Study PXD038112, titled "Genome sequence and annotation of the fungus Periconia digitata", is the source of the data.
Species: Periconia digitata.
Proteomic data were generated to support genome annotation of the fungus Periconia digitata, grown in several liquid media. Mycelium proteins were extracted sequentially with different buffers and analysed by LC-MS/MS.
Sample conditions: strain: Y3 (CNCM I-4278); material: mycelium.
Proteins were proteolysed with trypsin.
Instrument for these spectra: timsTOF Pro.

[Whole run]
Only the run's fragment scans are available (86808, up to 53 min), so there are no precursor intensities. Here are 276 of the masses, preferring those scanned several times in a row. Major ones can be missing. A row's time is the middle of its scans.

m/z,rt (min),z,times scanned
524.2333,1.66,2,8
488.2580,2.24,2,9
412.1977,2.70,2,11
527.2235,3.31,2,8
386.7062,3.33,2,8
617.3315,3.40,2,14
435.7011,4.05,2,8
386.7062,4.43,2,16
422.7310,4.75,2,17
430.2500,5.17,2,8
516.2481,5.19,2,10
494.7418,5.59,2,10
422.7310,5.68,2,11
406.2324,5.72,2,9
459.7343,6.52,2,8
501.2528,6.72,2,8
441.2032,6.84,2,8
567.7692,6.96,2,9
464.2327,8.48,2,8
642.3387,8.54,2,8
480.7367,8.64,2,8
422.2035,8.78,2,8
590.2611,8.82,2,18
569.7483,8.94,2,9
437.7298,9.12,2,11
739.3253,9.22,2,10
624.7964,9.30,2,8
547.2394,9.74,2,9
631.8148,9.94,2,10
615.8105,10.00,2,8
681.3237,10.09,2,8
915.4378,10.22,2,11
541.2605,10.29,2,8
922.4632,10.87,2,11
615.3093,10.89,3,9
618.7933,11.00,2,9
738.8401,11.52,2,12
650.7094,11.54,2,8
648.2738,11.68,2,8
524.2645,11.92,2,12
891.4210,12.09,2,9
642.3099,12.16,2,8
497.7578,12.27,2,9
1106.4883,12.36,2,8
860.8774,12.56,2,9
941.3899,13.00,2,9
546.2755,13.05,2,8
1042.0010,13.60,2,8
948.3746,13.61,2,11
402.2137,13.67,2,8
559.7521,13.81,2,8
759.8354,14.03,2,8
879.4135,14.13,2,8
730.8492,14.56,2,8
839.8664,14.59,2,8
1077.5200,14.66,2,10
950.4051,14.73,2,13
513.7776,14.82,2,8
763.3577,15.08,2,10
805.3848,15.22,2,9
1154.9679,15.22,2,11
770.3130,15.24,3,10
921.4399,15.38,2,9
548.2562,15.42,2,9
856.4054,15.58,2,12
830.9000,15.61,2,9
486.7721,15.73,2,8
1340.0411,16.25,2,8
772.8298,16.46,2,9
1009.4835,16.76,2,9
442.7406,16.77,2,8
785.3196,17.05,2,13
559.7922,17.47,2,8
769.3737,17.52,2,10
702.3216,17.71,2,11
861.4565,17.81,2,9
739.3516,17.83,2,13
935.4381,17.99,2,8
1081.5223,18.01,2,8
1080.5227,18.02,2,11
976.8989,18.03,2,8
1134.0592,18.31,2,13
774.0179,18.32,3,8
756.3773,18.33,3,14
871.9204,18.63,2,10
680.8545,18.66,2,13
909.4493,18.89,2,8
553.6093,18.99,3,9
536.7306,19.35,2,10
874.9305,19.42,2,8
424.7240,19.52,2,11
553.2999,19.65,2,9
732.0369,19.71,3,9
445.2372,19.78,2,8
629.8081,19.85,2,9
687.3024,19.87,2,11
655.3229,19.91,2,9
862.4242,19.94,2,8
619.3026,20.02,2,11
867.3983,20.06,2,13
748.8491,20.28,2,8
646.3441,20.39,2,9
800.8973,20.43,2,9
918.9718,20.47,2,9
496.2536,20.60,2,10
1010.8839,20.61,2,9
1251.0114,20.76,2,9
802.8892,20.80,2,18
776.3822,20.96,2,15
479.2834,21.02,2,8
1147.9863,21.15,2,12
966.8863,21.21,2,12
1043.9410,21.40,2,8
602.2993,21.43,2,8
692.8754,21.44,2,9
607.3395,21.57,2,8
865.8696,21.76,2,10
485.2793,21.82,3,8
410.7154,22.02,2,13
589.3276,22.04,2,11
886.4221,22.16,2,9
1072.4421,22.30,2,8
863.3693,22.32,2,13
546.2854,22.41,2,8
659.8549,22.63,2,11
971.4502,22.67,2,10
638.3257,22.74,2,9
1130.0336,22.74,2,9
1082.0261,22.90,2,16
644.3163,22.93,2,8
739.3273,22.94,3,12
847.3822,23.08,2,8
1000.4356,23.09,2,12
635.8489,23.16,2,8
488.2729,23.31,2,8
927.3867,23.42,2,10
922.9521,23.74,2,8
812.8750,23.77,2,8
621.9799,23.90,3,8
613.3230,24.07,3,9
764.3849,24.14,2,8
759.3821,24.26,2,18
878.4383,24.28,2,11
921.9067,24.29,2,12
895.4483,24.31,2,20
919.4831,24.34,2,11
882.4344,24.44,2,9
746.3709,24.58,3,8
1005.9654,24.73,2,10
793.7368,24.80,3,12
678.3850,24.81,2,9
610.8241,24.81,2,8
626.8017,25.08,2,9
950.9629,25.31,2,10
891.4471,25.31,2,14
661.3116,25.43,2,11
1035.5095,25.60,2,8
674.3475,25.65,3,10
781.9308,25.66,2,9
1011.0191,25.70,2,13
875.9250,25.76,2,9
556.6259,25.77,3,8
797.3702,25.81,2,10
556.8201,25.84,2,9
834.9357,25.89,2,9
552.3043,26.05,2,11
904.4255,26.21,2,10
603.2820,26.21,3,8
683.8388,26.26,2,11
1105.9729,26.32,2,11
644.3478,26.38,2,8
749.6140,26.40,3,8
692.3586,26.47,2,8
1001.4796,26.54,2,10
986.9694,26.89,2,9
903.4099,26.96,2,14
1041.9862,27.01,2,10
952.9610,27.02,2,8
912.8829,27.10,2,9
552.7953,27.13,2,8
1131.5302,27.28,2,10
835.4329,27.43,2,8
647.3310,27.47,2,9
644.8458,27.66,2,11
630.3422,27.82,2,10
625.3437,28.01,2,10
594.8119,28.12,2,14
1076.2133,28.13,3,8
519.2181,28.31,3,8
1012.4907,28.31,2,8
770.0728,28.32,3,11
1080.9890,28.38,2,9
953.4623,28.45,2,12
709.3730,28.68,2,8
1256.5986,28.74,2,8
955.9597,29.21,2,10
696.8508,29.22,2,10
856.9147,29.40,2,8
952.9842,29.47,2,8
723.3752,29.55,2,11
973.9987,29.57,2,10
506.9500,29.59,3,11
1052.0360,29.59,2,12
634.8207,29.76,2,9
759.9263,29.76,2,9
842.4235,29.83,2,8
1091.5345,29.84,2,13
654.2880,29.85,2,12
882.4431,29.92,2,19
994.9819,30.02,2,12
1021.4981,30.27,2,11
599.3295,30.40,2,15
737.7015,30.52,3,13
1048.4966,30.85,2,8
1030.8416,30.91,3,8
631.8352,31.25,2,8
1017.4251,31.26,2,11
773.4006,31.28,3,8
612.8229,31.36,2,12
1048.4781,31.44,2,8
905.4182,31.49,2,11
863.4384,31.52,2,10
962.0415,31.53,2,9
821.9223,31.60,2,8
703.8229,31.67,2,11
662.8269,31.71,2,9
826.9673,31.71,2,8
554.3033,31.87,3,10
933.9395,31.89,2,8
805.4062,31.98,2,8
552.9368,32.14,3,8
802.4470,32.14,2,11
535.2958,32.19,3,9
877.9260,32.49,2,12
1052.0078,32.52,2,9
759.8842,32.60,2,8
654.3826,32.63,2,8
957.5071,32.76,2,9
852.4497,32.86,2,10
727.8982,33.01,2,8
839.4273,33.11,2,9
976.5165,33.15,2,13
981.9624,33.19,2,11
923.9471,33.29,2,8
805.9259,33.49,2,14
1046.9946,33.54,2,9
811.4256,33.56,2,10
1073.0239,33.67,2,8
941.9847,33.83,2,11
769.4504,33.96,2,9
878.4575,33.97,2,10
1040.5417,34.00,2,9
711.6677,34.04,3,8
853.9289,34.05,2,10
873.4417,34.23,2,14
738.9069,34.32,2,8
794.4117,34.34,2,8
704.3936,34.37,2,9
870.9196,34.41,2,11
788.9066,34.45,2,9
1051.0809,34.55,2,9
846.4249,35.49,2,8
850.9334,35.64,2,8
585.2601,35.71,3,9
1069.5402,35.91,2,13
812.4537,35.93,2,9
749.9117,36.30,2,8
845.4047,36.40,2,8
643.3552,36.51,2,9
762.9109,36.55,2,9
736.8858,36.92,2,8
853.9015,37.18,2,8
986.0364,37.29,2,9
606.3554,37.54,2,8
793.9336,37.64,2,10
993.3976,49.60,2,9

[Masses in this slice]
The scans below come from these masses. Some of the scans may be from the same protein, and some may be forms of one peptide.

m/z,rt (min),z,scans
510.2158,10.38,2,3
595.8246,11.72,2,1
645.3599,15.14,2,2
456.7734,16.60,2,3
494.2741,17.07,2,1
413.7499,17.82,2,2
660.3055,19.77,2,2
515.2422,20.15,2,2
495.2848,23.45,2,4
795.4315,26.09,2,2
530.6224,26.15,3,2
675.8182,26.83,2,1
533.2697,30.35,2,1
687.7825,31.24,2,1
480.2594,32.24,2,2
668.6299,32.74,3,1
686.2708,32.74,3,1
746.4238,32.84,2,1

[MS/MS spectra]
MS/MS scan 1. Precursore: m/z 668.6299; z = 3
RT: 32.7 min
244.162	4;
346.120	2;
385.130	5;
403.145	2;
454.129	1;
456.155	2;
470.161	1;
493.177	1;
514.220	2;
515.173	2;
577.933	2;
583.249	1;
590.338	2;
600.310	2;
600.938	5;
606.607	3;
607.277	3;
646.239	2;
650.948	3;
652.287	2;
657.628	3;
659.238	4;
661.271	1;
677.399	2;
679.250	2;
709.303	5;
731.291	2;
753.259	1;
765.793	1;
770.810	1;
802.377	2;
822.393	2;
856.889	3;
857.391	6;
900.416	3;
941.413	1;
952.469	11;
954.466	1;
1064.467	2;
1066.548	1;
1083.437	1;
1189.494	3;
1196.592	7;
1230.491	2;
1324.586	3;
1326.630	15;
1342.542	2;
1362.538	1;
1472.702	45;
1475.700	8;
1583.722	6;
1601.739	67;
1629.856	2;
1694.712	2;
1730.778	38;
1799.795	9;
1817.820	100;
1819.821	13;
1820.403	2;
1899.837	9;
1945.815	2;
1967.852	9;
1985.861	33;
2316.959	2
Fragment matches: 244.162 [y(2) +PK]; 952.469 [y(8)]; 1196.592 [y(10) +ML]; 1472.702 [y(12) +FE]; 1601.739 [y(13) +E]; 1730.778 [y(14) +E]; 1817.820 [y(15) +S]; 606.607 [y(15)^3]; 403.145 [b(4)]; 679.250 [b(6) +EF]; 1189.494 [b(10)]; 1583.722 [y(13)-H2O]; 856.889 [y(14)-H2O^2]; 857.391 [y(14)-NH3^2]; 1799.795 [y(15)-H2O]; 900.416 [y(15)-H2O^2]; 385.130 [b(4)-H2O]; 765.793 [b(13)-H2O^2]; 346.120 [internal SEE]
Candidates: {"DASEEFEMLHDDEVIPK": 0.99}

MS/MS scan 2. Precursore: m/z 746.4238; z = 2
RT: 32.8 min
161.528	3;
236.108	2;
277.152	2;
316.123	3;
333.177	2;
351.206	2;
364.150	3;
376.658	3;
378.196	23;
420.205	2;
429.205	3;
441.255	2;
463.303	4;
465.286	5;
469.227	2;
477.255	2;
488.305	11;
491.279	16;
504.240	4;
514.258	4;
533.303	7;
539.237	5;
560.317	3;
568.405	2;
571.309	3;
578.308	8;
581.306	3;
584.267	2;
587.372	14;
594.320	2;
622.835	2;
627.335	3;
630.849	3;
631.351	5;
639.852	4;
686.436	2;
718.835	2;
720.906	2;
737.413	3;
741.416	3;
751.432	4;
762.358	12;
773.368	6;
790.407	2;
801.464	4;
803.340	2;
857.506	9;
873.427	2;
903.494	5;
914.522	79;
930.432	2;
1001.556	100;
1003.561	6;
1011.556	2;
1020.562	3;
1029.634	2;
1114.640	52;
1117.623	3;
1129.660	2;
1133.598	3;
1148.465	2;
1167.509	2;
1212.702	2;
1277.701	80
Fragment matches: 488.305 [y(4)]; 587.372 [y(5) +V]; 686.436 [y(6) +V]; 857.506 [y(8) +GN]; 914.522 [y(9) +G]; 1001.556 [y(10) +S]; 1114.640 [y(11) +L]; 1277.701 [y(12) +Y]; 378.196 [b(3) +TIY]; 491.279 [b(4) +L]; 578.308 [b(5) +S]; 1117.623 [b(11)]; 630.849 [y(12)-NH3^2]; 1212.702 [b(12)-H2O]; 737.413 [prec-H2O^2]; 277.152 [internal IY]; 316.123 [internal SGGN]
Candidates: {"TIYLSGGNVVLLDK": 0.99}

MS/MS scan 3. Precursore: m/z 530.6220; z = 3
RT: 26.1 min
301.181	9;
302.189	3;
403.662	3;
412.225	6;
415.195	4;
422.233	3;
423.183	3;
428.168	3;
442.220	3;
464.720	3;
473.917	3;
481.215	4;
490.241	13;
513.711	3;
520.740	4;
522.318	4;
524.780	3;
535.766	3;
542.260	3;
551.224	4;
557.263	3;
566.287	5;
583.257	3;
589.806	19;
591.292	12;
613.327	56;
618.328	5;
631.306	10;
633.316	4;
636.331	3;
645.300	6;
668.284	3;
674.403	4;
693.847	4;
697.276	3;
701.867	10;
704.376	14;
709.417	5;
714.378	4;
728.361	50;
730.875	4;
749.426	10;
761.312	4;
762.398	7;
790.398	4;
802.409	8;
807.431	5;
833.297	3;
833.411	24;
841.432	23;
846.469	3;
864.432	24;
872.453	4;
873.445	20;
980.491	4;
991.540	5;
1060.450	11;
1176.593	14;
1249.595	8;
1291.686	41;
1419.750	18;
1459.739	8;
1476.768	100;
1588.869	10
Fragment matches: 301.181 [y(3) +PGK]; 613.327 [y(6) +PSQ]; 728.361 [y(7) +D]; 841.432 [y(8) +I]; 589.806 [y(11)^2 +SLH]; 1291.686 [y(12) +I]; 1419.750 [y(13) +Q]; 1476.768 [y(14) +G]; 749.426 [b(7)]; 701.867 [y(13)-NH3^2]; 1459.739 [y(14)-NH3]; 636.331 [b(12)-H2O^2]
Candidates: {"LGQISLHIDPSQPGK": 0.99}

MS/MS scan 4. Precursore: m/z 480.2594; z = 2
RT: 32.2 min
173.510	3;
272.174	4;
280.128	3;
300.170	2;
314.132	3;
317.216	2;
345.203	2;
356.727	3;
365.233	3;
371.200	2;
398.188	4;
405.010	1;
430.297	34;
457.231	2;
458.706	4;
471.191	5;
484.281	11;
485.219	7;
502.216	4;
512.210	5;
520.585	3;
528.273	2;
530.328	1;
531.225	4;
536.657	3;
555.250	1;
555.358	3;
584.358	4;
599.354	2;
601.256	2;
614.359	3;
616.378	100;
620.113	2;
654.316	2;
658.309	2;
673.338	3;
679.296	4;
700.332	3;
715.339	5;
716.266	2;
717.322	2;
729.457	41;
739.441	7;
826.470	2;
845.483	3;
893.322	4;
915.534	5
Fragment matches: 317.216 [y(3) +AVK]; 430.297 [y(4) +I]; 616.378 [y(5) +W]; 729.457 [y(6) +L]; 365.233 [y(6)^2]; 599.354 [y(5)-NH3]; 826.470 [y(7)-H2O]; 512.210 [b(4)-H2O]; 272.174 [internal LW-CO]; 300.170 [internal LW]; 528.273 [internal DLWI]
Candidates: {"DDLWIAVK": 0.95}

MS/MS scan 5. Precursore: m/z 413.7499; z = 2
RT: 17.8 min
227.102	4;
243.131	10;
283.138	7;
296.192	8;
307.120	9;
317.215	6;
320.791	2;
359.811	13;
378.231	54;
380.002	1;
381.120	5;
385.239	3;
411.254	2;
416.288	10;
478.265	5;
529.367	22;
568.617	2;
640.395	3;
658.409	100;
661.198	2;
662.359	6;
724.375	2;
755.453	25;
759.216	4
Fragment matches: 317.215 [y(3) +IGK]; 416.288 [y(4) +V]; 529.367 [y(5) +I]; 658.409 [y(6) +E]; 755.453 [y(7) +P]; 378.231 [y(7)^2]; 640.395 [y(6)-H2O]; 227.102 [internal PE]; 243.131 [internal EI]
Candidates: {"APEIVIGK": 0.99}

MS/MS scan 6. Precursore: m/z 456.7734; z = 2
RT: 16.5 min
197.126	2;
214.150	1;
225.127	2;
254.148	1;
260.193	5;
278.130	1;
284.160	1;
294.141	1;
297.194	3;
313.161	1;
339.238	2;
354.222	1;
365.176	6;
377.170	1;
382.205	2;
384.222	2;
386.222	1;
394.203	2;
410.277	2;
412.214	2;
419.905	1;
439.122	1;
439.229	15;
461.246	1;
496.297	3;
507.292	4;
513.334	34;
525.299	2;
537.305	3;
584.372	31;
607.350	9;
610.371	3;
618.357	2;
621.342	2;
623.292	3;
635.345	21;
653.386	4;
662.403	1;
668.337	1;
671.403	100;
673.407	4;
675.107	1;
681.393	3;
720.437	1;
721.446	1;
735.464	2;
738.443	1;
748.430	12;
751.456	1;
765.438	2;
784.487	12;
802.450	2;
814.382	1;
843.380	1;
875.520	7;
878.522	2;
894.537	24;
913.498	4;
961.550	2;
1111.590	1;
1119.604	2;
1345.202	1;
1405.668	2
Fragment matches: 260.193 [y(2) +LK]; 513.334 [y(5) +GPV]; 584.372 [y(6) +A]; 671.403 [y(7) +S]; 784.487 [y(8) +L]; 653.386 [y(7)-H2O]; 382.205 [b(4)-H2O]; 439.229 [b(5)-H2O]; 635.345 [b(7)-H2O]; 748.430 [b(8)-H2O]; 214.150 [a(2)]; 197.126 [internal PV]; 254.148 [internal GPV]
Candidates: {"QLSAGPVLK": 0.99}

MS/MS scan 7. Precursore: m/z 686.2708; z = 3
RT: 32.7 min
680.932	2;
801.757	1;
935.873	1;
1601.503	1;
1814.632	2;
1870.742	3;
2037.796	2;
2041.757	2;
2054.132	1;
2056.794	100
Fragment matches: 1870.742 [y(15)]; 935.873 [y(15)^2]; 1601.503 [b(13)]; 2056.794 [prec]
Candidates: {"DASEEFEMLHDDEVIPK plus an iron(III) ion in place of three protons (+52.911 Da), site not determined": 0.30}

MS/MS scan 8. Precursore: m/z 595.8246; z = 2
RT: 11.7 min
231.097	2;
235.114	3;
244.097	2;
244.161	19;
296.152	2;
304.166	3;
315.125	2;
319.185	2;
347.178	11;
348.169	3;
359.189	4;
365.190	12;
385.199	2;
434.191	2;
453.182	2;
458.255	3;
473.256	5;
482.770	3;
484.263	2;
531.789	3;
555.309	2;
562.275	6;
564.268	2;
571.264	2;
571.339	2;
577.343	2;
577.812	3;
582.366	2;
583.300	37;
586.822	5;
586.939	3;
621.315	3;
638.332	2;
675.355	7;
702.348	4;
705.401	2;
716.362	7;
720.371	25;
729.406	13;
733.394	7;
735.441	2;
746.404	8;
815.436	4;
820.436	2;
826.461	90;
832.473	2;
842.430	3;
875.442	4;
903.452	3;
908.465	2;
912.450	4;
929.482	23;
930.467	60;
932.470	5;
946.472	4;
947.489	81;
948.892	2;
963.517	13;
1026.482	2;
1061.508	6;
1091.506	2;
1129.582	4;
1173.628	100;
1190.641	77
Fragment matches: 244.161 [y(2) +PK]; 359.189 [y(3) +D]; 458.255 [y(4) +V]; 571.339 [y(5) +L]; 729.406 [y(7) +TG]; 826.461 [y(8) +P]; 963.517 [y(9) +H]; 531.789 [y(10)^2 +V]; 365.190 [b(3) +QVH]; 733.394 [b(7)]; 947.489 [b(9) +VD]; 473.256 [y(9)-H2O^2]; 347.178 [b(3)-H2O]; 348.169 [b(3)-NH3]; 716.362 [b(7)-NH3]; 815.436 [b(8)-NH3]; 929.482 [b(9)-H2O]; 930.467 [b(9)-NH3]; 705.401 [a(7)]; 586.822 [prec-H2O^2]; 1190.641 [prec]; 583.300 [internal PTGLVD]
Candidates: {"QVHPTGLVDPK": 0.99}

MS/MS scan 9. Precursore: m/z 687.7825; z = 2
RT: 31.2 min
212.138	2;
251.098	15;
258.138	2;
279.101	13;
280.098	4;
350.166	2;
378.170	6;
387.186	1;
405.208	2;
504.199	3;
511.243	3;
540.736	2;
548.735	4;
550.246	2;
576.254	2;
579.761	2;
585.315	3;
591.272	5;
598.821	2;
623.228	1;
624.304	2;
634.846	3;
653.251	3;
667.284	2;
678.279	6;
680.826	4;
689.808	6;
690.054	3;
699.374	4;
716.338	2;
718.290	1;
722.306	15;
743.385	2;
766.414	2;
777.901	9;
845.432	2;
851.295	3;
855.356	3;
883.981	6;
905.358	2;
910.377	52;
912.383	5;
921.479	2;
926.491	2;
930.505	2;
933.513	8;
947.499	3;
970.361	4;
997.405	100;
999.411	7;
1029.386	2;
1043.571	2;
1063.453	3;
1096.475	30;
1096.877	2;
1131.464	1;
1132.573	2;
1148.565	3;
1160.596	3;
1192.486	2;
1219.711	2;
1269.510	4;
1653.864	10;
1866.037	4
Fragment matches: 591.272 [y(4)]; 722.306 [y(5) +M]; 910.377 [y(7) +GM]; 997.405 [y(8) +S]; 1096.475 [y(9) +V]; 548.735 [y(9)^2]; 279.101 [b(2) +DY]; 378.170 [b(3) +V]; 653.251 [b(6) +SGM]; 970.361 [b(8) +MW]; 258.138 [y(2)-H2O]; 387.186 [y(3)-H2O]; 504.199 [b(5)-H2O]; 251.098 [a(2)]; 350.166 [a(3)]
Candidates: {"DYVSGMMWEEK": 0.99}

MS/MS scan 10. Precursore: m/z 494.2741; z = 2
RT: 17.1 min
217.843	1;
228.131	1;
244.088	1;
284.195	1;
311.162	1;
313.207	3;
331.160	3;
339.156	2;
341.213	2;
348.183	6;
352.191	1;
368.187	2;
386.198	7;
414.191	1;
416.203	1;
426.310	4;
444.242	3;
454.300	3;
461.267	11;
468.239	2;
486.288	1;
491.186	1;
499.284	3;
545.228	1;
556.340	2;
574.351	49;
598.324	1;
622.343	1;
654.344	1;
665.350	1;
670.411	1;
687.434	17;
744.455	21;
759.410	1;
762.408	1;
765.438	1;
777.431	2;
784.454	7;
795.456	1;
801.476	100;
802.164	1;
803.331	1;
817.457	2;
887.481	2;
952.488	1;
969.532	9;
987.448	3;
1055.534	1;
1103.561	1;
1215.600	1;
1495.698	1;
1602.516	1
Fragment matches: 348.183 [y(3) +NSK]; 461.267 [y(4) +L]; 574.351 [y(5) +L]; 687.434 [y(6) +I]; 744.455 [y(7) +G]; 801.476 [y(8) +G]; 244.088 [b(3) +GEG]; 414.191 [b(5) +GI]; 331.160 [y(3)-NH3]; 444.242 [y(4)-NH3]; 556.340 [y(5)-H2O]; 670.411 [y(6)-NH3]; 784.454 [y(8)-NH3]; 386.198 [a(5)]; 228.131 [internal LN]; 284.195 [internal GIL]; 341.213 [internal LLN]; 454.300 [internal ILLN]
Candidates: {"GEGGILLNSK": 0.99}

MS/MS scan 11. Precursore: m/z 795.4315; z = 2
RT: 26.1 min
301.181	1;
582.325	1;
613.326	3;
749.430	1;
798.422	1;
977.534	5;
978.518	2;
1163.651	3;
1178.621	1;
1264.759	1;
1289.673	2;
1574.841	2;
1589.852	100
Fragment matches: 613.326 [y(6)]; 978.518 [y(9) +HID]; 1178.621 [y(11) +SL]; 749.430 [b(7)]; 977.534 [b(9) +ID]; 1289.673 [b(12) +PSQ]; 1589.852 [prec]
Candidates: {"LGQISLHIDPSQPGK": 0.90}

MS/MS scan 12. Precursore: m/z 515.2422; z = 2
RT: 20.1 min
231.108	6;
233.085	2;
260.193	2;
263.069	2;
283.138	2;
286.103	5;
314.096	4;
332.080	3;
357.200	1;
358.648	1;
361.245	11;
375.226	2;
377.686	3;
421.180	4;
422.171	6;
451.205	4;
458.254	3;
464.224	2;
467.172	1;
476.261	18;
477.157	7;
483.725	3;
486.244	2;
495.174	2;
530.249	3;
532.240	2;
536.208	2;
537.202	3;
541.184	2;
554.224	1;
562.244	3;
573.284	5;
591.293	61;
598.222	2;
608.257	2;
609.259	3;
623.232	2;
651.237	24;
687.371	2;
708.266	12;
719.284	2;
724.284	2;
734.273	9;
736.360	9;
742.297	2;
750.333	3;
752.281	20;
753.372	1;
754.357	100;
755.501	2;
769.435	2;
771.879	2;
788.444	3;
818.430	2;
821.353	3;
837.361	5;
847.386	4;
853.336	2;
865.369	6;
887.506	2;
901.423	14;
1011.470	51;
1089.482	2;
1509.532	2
Fragment matches: 260.193 [y(2) +LK]; 361.245 [y(3) +T]; 476.261 [y(4) +D]; 591.293 [y(5) +D]; 754.357 [y(6) +Y]; 377.686 [y(6)^2]; 901.423 [y(7) +F]; 554.224 [b(4)]; 458.254 [y(4)-H2O]; 573.284 [y(5)-H2O]; 736.360 [y(6)-H2O]; 421.180 [b(3)-H2O]; 422.171 [b(3)-NH3]; 536.208 [b(4)-H2O]; 537.202 [b(4)-NH3]; 651.237 [b(5)-H2O]; 752.281 [b(6)-H2O]; 865.369 [b(7)-H2O]
Candidates: {"QFYDDTLK": 0.99}

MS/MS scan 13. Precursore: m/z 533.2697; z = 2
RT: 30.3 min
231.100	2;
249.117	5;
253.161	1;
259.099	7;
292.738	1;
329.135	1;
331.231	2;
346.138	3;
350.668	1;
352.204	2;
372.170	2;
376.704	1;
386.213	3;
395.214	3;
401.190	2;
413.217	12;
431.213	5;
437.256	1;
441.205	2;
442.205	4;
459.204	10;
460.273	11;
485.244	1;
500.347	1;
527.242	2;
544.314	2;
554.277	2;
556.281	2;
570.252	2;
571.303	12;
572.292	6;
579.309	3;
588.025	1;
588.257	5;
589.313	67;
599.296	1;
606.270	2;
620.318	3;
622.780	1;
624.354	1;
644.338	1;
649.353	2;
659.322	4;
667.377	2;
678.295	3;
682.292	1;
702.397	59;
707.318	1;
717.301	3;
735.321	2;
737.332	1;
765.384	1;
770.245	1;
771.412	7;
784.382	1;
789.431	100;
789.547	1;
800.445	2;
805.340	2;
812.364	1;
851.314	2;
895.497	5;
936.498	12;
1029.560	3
Fragment matches: 331.231 [y(3) +IAK]; 460.273 [y(4) +E]; 589.313 [y(5) +E]; 702.397 [y(6) +L]; 789.431 [y(7) +S]; 395.214 [y(7)^2]; 936.498 [y(8) +F]; 606.270 [b(5)]; 735.321 [b(6) +E]; 571.303 [y(5)-H2O]; 572.292 [y(5)-NH3]; 771.412 [y(7)-H2O]; 386.213 [y(7)-H2O^2]; 346.138 [b(3)-H2O]; 588.257 [b(5)-H2O]; 717.301 [b(6)-H2O]; 249.117 [a(2)]; 707.318 [a(6)]; 372.170 [internal LEE]; 459.204 [internal SLEE]
Candidates: {"EFSLEEIAK": 0.99}

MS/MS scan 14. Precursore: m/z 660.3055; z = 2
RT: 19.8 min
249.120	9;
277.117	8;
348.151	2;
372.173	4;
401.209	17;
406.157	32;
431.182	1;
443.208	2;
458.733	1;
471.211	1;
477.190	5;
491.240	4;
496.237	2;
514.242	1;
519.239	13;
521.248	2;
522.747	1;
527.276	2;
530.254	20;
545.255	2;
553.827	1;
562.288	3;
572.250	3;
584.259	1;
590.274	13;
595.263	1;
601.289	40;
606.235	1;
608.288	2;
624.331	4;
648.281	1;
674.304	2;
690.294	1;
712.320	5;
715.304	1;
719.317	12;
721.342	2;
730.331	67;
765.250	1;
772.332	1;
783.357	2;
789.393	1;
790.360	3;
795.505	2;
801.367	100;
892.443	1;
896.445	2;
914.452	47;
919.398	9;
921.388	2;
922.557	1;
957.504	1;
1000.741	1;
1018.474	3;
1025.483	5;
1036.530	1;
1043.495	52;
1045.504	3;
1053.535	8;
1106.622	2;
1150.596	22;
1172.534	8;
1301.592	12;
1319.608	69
Fragment matches: 401.209 [y(3) +PER]; 530.254 [y(4) +E]; 601.289 [y(5) +A]; 730.331 [y(6) +E]; 801.367 [y(7) +A]; 914.452 [y(8) +L]; 1043.495 [y(9) +E]; 1172.534 [y(10) +E]; 277.117 [b(2) +FE]; 406.157 [b(3) +E]; 519.239 [b(4) +L]; 590.274 [b(5) +A]; 719.317 [b(6) +E]; 790.360 [b(7) +A]; 919.398 [b(8) +E]; 584.259 [y(5)-NH3]; 712.320 [y(6)-H2O]; 783.357 [y(7)-H2O]; 896.445 [y(8)-H2O]; 1025.483 [y(9)-H2O]; 249.120 [a(2)]; 1319.608 [prec]; 372.173 [internal EEL]; 443.208 [internal EELA]
Candidates: {"FEELAEAEPER": 0.99}

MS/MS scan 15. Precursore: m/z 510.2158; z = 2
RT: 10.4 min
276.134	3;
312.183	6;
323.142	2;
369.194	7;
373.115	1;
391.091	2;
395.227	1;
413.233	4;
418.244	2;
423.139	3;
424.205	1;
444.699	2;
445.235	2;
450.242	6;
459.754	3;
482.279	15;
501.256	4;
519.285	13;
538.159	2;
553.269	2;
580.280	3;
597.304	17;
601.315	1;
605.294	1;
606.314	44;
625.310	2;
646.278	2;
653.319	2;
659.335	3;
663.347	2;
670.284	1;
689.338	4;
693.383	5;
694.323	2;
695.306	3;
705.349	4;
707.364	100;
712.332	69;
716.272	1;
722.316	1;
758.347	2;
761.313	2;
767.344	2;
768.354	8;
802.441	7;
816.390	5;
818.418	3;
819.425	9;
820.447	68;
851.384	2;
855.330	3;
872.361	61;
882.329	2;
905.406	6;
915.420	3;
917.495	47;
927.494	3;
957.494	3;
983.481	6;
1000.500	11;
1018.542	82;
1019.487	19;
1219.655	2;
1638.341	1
Fragment matches: 312.183 [y(2) +HR]; 369.194 [y(3) +G]; 482.279 [y(4) +L]; 597.304 [y(5) +D]; 712.332 [y(6) +D]; 872.361 [y(7) +C[Carbamidomethyl]]; 423.139 [b(3) +FC[Carbamidomethyl]D]; 538.159 [b(4) +D]; 580.280 [y(5)-NH3]; 694.323 [y(6)-H2O]; 695.306 [y(6)-NH3]; 855.330 [y(7)-NH3]; 391.091 [internal C[Carbamidomethyl]DD]
Candidates: {"FC[Carbamidomethyl]DDLGHR": 0.99}
Likely also present: TPLTSTAATR/2 at m/z 509.77, with 413.233 [b(4)]; 519.285 [y(5)]; 601.315 [b(6)]; 606.314 [y(6)]; 707.364 [y(7)]; 820.447 [y(8)]; 917.495 [y(9)]

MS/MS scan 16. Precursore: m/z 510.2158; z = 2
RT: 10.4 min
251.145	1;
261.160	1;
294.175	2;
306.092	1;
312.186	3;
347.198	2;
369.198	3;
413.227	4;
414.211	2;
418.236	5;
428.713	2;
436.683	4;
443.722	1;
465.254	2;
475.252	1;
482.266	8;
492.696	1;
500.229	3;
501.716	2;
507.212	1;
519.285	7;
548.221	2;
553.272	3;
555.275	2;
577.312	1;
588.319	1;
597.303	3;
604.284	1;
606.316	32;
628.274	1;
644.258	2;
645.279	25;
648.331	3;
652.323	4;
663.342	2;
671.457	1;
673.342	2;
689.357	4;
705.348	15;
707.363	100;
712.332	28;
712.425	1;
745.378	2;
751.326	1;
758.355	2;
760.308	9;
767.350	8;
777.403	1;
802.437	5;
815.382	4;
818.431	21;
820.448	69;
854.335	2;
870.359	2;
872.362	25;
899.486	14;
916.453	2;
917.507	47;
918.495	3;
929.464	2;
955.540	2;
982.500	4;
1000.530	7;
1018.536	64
The same precursor as scan 15 and at about the same time. The peaks in common include scan 15's y(3), y(5), y(6) and y(7).
Fragment matches: 369.198 [y(3) +GHR]; 597.303 [y(5) +DL]; 712.332 [y(6) +D]; 872.362 [y(7) +C[Carbamidomethyl]]; 436.683 [y(7)^2]; 465.254 [y(4)-NH3]; 854.335 [y(7)-H2O]
Candidates: {"FC[Carbamidomethyl]DDLGHR": 0.90}
Likely also present: TPLTSTAATR/2 at m/z 509.77, with 418.236 [y(4)]; 519.285 [y(5)]; 606.316 [y(6)]; 707.363 [y(7)]; 820.448 [y(8)]

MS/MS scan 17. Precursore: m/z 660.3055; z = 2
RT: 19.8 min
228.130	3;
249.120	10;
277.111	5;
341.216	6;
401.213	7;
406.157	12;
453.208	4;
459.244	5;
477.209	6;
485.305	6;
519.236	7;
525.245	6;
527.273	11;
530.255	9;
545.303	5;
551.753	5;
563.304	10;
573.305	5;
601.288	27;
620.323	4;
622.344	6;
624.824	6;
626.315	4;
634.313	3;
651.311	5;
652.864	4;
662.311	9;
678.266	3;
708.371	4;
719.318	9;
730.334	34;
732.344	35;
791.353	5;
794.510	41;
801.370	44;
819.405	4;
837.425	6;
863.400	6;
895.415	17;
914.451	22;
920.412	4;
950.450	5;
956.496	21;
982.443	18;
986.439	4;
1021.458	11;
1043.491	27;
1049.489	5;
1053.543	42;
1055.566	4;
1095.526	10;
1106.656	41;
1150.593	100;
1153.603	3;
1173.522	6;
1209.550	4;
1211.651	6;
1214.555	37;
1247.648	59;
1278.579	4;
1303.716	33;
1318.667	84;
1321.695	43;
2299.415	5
Same precursor as scan 14 and at about the same time. Shared peaks include that scan's b(6), y(3), y(4), y(5), y(6), y(7), y(8) and y(9).
Fragment matches: 401.213 [y(3) +PER]; 530.255 [y(4) +E]; 601.288 [y(5) +A]; 730.334 [y(6) +E]; 801.370 [y(7) +A]; 914.451 [y(8) +L]; 1043.491 [y(9) +E]; 277.111 [b(2) +FE]; 406.157 [b(3) +E]; 519.236 [b(4) +L]; 719.318 [b(6) +AE]; 249.120 [a(2)]
Candidates: {"FEELAEAEPER": 0.99}

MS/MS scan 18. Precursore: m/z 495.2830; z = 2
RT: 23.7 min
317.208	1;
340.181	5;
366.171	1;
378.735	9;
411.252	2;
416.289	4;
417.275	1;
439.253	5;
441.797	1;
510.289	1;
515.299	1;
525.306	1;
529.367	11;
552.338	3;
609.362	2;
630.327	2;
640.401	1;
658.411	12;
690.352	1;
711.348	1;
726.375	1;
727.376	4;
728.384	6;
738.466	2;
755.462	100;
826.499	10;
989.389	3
Against scan 5, the neutral mass is about 163.07 Da heavier. Shared peaks include that scan's y(4), y(5), y(6) and y(7).
Fragment matches: 416.289 [y(4)]; 529.367 [y(5) +I]; 658.411 [y(6) +E]; 755.462 [y(7) +P]; 826.499 [y(8) +A]; 640.401 [y(6)-H2O]; 439.253 [internal PEIV]; 552.338 [internal PEIVI]; 609.362 [internal PEIVIG]
Candidates: {"YAPEIVIGK": 0.99}

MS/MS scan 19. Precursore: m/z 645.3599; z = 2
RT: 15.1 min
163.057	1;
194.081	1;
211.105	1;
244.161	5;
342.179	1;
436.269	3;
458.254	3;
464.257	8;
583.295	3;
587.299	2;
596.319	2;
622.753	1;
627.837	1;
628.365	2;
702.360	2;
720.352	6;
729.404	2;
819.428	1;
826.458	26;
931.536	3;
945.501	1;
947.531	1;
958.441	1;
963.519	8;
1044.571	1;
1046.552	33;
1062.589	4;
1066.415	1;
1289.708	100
Relative to scan 8, the neutral mass is about 99.07 Da heavier. Shared peaks include that scan's y(2), y(4), y(7), y(8) and y(9). Moved by the same mass: scan 8's b(3) to 464.257 (b(4) here), b(9) to 1046.552 (b(10) here).
Fragment matches: 244.161 [y(2) +PK]; 458.254 [y(4) +VD]; 628.365 [y(6) +GL]; 729.404 [y(7) +T]; 826.458 [y(8) +P]; 963.519 [y(9) +H]; 1062.589 [y(10) +V]; 464.257 [b(4)]; 931.536 [b(9)]; 1046.552 [b(10) +D]; 945.501 [y(9)-H2O]; 1044.571 [y(10)-H2O]; 211.105 [b(2)-NH3]; 702.360 [b(7)-NH3]; 1289.708 [prec]
Candidates: {"VQVHPTGLVDPK": 0.99}

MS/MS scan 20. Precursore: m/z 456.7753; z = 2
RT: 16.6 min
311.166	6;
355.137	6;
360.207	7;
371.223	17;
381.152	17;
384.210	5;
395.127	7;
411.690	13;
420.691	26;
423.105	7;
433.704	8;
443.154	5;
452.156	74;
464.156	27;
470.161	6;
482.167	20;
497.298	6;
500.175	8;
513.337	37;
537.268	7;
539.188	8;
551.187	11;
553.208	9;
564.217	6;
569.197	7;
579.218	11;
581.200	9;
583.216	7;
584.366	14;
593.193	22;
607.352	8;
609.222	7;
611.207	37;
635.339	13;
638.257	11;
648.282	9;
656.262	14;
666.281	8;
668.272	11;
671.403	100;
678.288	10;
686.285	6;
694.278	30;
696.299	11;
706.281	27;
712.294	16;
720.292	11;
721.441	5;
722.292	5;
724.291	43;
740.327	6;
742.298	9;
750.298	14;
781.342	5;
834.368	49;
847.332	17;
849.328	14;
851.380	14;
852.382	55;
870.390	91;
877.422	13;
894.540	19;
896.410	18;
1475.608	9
The same precursor as scan 6 and at about the same time. The peaks in common include scan 6's y(5), y(6) and y(7).
Fragment matches: 513.337 [y(5)]; 584.366 [y(6) +A]; 671.403 [y(7) +S]; 311.166 [b(3)-H2O]; 537.268 [b(6)-NH3]; 635.339 [b(7)-H2O]
Candidates: {"QLSAGPVLK": 0.90}

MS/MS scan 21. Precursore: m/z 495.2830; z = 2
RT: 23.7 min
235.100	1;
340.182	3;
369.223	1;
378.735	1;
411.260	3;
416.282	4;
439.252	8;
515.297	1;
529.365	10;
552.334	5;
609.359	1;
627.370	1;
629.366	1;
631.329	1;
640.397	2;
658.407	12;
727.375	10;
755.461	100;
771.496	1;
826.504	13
The same precursor as scan 18 and at about the same time. Shared peaks include that scan's y(4), y(5), y(6), y(7) and y(8).
Fragment matches: 416.282 [y(4)]; 529.365 [y(5) +I]; 658.407 [y(6) +E]; 755.461 [y(7) +P]; 826.504 [y(8) +A]; 640.397 [y(6)-H2O]; 369.223 [y(7)-H2O^2]; 340.182 [internal PEI]; 439.252 [internal PEIV]; 552.334 [internal PEIVI]; 609.359 [internal PEIVIG]
Candidates: {"YAPEIVIGK": 0.99}

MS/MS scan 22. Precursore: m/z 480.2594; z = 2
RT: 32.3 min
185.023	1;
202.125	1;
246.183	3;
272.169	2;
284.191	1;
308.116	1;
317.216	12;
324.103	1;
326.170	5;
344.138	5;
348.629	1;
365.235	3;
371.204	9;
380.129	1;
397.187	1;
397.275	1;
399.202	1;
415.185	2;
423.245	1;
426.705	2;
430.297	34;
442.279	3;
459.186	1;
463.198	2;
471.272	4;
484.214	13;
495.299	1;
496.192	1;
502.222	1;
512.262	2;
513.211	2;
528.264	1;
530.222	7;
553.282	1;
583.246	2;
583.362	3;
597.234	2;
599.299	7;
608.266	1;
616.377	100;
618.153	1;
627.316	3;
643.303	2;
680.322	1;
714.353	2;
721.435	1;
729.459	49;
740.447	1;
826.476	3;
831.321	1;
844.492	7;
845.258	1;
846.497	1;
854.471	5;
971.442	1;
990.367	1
The same precursor as scan 4 and at about the same time. Shared peaks include that scan's y(3), y(4), y(5), y(6) and y(6)^2.
Fragment matches: 246.183 [y(2) +VK]; 317.216 [y(3) +A]; 430.297 [y(4) +I]; 616.377 [y(5) +W]; 729.459 [y(6) +L]; 365.235 [y(6)^2]; 844.492 [y(7) +D]; 344.138 [b(3) +DDL]; 530.222 [b(4) +W]; 643.303 [b(5) +I]; 714.353 [b(6) +A]; 826.476 [y(7)-H2O]; 371.204 [internal WIA]
Candidates: {"DDLWIAVK": 0.99}

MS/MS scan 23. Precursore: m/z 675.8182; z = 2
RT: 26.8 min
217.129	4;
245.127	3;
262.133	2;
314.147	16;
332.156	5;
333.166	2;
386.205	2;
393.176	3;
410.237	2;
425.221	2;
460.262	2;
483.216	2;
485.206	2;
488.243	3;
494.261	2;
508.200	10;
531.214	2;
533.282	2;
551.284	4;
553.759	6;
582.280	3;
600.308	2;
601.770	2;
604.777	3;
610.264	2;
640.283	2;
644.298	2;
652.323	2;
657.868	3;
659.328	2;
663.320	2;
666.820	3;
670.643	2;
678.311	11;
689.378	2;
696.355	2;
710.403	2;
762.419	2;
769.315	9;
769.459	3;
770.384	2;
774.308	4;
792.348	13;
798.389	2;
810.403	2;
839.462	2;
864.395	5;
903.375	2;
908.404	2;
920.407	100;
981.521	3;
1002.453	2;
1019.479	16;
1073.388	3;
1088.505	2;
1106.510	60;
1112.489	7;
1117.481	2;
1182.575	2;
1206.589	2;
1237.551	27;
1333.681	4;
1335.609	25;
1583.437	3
Fragment matches: 262.133 [y(2) +DK]; 393.176 [y(3) +M]; 508.200 [y(4) +D]; 678.311 [y(6) +GI]; 792.348 [y(7) +N]; 920.407 [y(9) +GA]; 1019.479 [y(10) +V]; 1106.510 [y(11) +S]; 553.759 [y(11)^2]; 1237.551 [y(12) +M]; 245.127 [b(2) +LM]; 332.156 [b(3) +S]; 488.243 [b(5) +VG]; 903.375 [y(9)-NH3]; 1002.453 [y(10)-NH3]; 1088.505 [y(11)-H2O]; 610.264 [y(12)-H2O^2]; 314.147 [b(3)-H2O]; 666.820 [prec-H2O^2]
Candidates: {"LMSVGANGIDMDK": 0.99}

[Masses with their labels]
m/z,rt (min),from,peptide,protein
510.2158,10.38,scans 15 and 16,FC[Carbamidomethyl]DDLGHR,fumarate reductase (NADH) (A0A9W4UC20)
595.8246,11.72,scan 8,QVHPTGLVDPK,fumarate reductase (NADH) (A0A9W4UC20)
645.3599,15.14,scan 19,VQVHPTGLVDPK,fumarate reductase (NADH) (A0A9W4UC20)
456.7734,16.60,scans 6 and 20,QLSAGPVLK,fumarate reductase (NADH) (A0A9W4UC20)
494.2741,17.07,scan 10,GEGGILLNSK,fumarate reductase (NADH) (A0A9W4UC20)
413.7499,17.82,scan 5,APEIVIGK,fumarate reductase (NADH) (A0A9W4UC20)
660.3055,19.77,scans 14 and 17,FEELAEAEPER,fumarate reductase (NADH) (A0A9W4UC20)
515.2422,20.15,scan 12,QFYDDTLK,fumarate reductase (NADH) (A0A9W4UC20)
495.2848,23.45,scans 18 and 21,YAPEIVIGK,fumarate reductase (NADH) (A0A9W4UC20)
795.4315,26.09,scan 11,LGQISLHIDPSQPGK,fumarate reductase (NADH) (A0A9W4UC20)
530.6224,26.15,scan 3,LGQISLHIDPSQPGK,fumarate reductase (NADH) (A0A9W4UC20)
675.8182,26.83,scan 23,LMSVGANGIDMDK,fumarate reductase (NADH) (A0A9W4UC20)
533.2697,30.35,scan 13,EFSLEEIAK,fumarate reductase (NADH) (A0A9W4UC20)
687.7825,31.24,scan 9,DYVSGMMWEEK,fumarate reductase (NADH) (A0A9W4UC20)
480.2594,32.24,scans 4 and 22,DDLWIAVK,fumarate reductase (NADH) (A0A9W4UC20)
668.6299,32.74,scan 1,DASEEFEMLHDDEVIPK,fumarate reductase (NADH) (A0A9W4UC20)
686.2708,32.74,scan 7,DASEEFEMLHDDEVIPK with an iron(III) ion in place of three protons (+52.911 Da) (unlocalised) (only a guess),"fumarate reductase (NADH) (A0A9W4UC20), if the peptide is right"
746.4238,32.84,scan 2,TIYLSGGNVVLLDK,fumarate reductase (NADH) (A0A9W4UC20)

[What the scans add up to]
- Scans 1, 2, 3, 4, 5, 6, 8, 9, 10, 11, 12, 13, 14, 15, 16, 17, 18, 19, 20, 21, 22 and 23: 16 peptides of fumarate reductase (NADH) (PDIGIT_LOCUS4557, A0A9W4UC20). These scans cover residues 20-33, 67-74, 142-152, 232-256, 272-281, 285-303, 479-493, 518-526, 552-560, 565-572 and 599-624 of its 634 residues. Scan 7 may belong here too.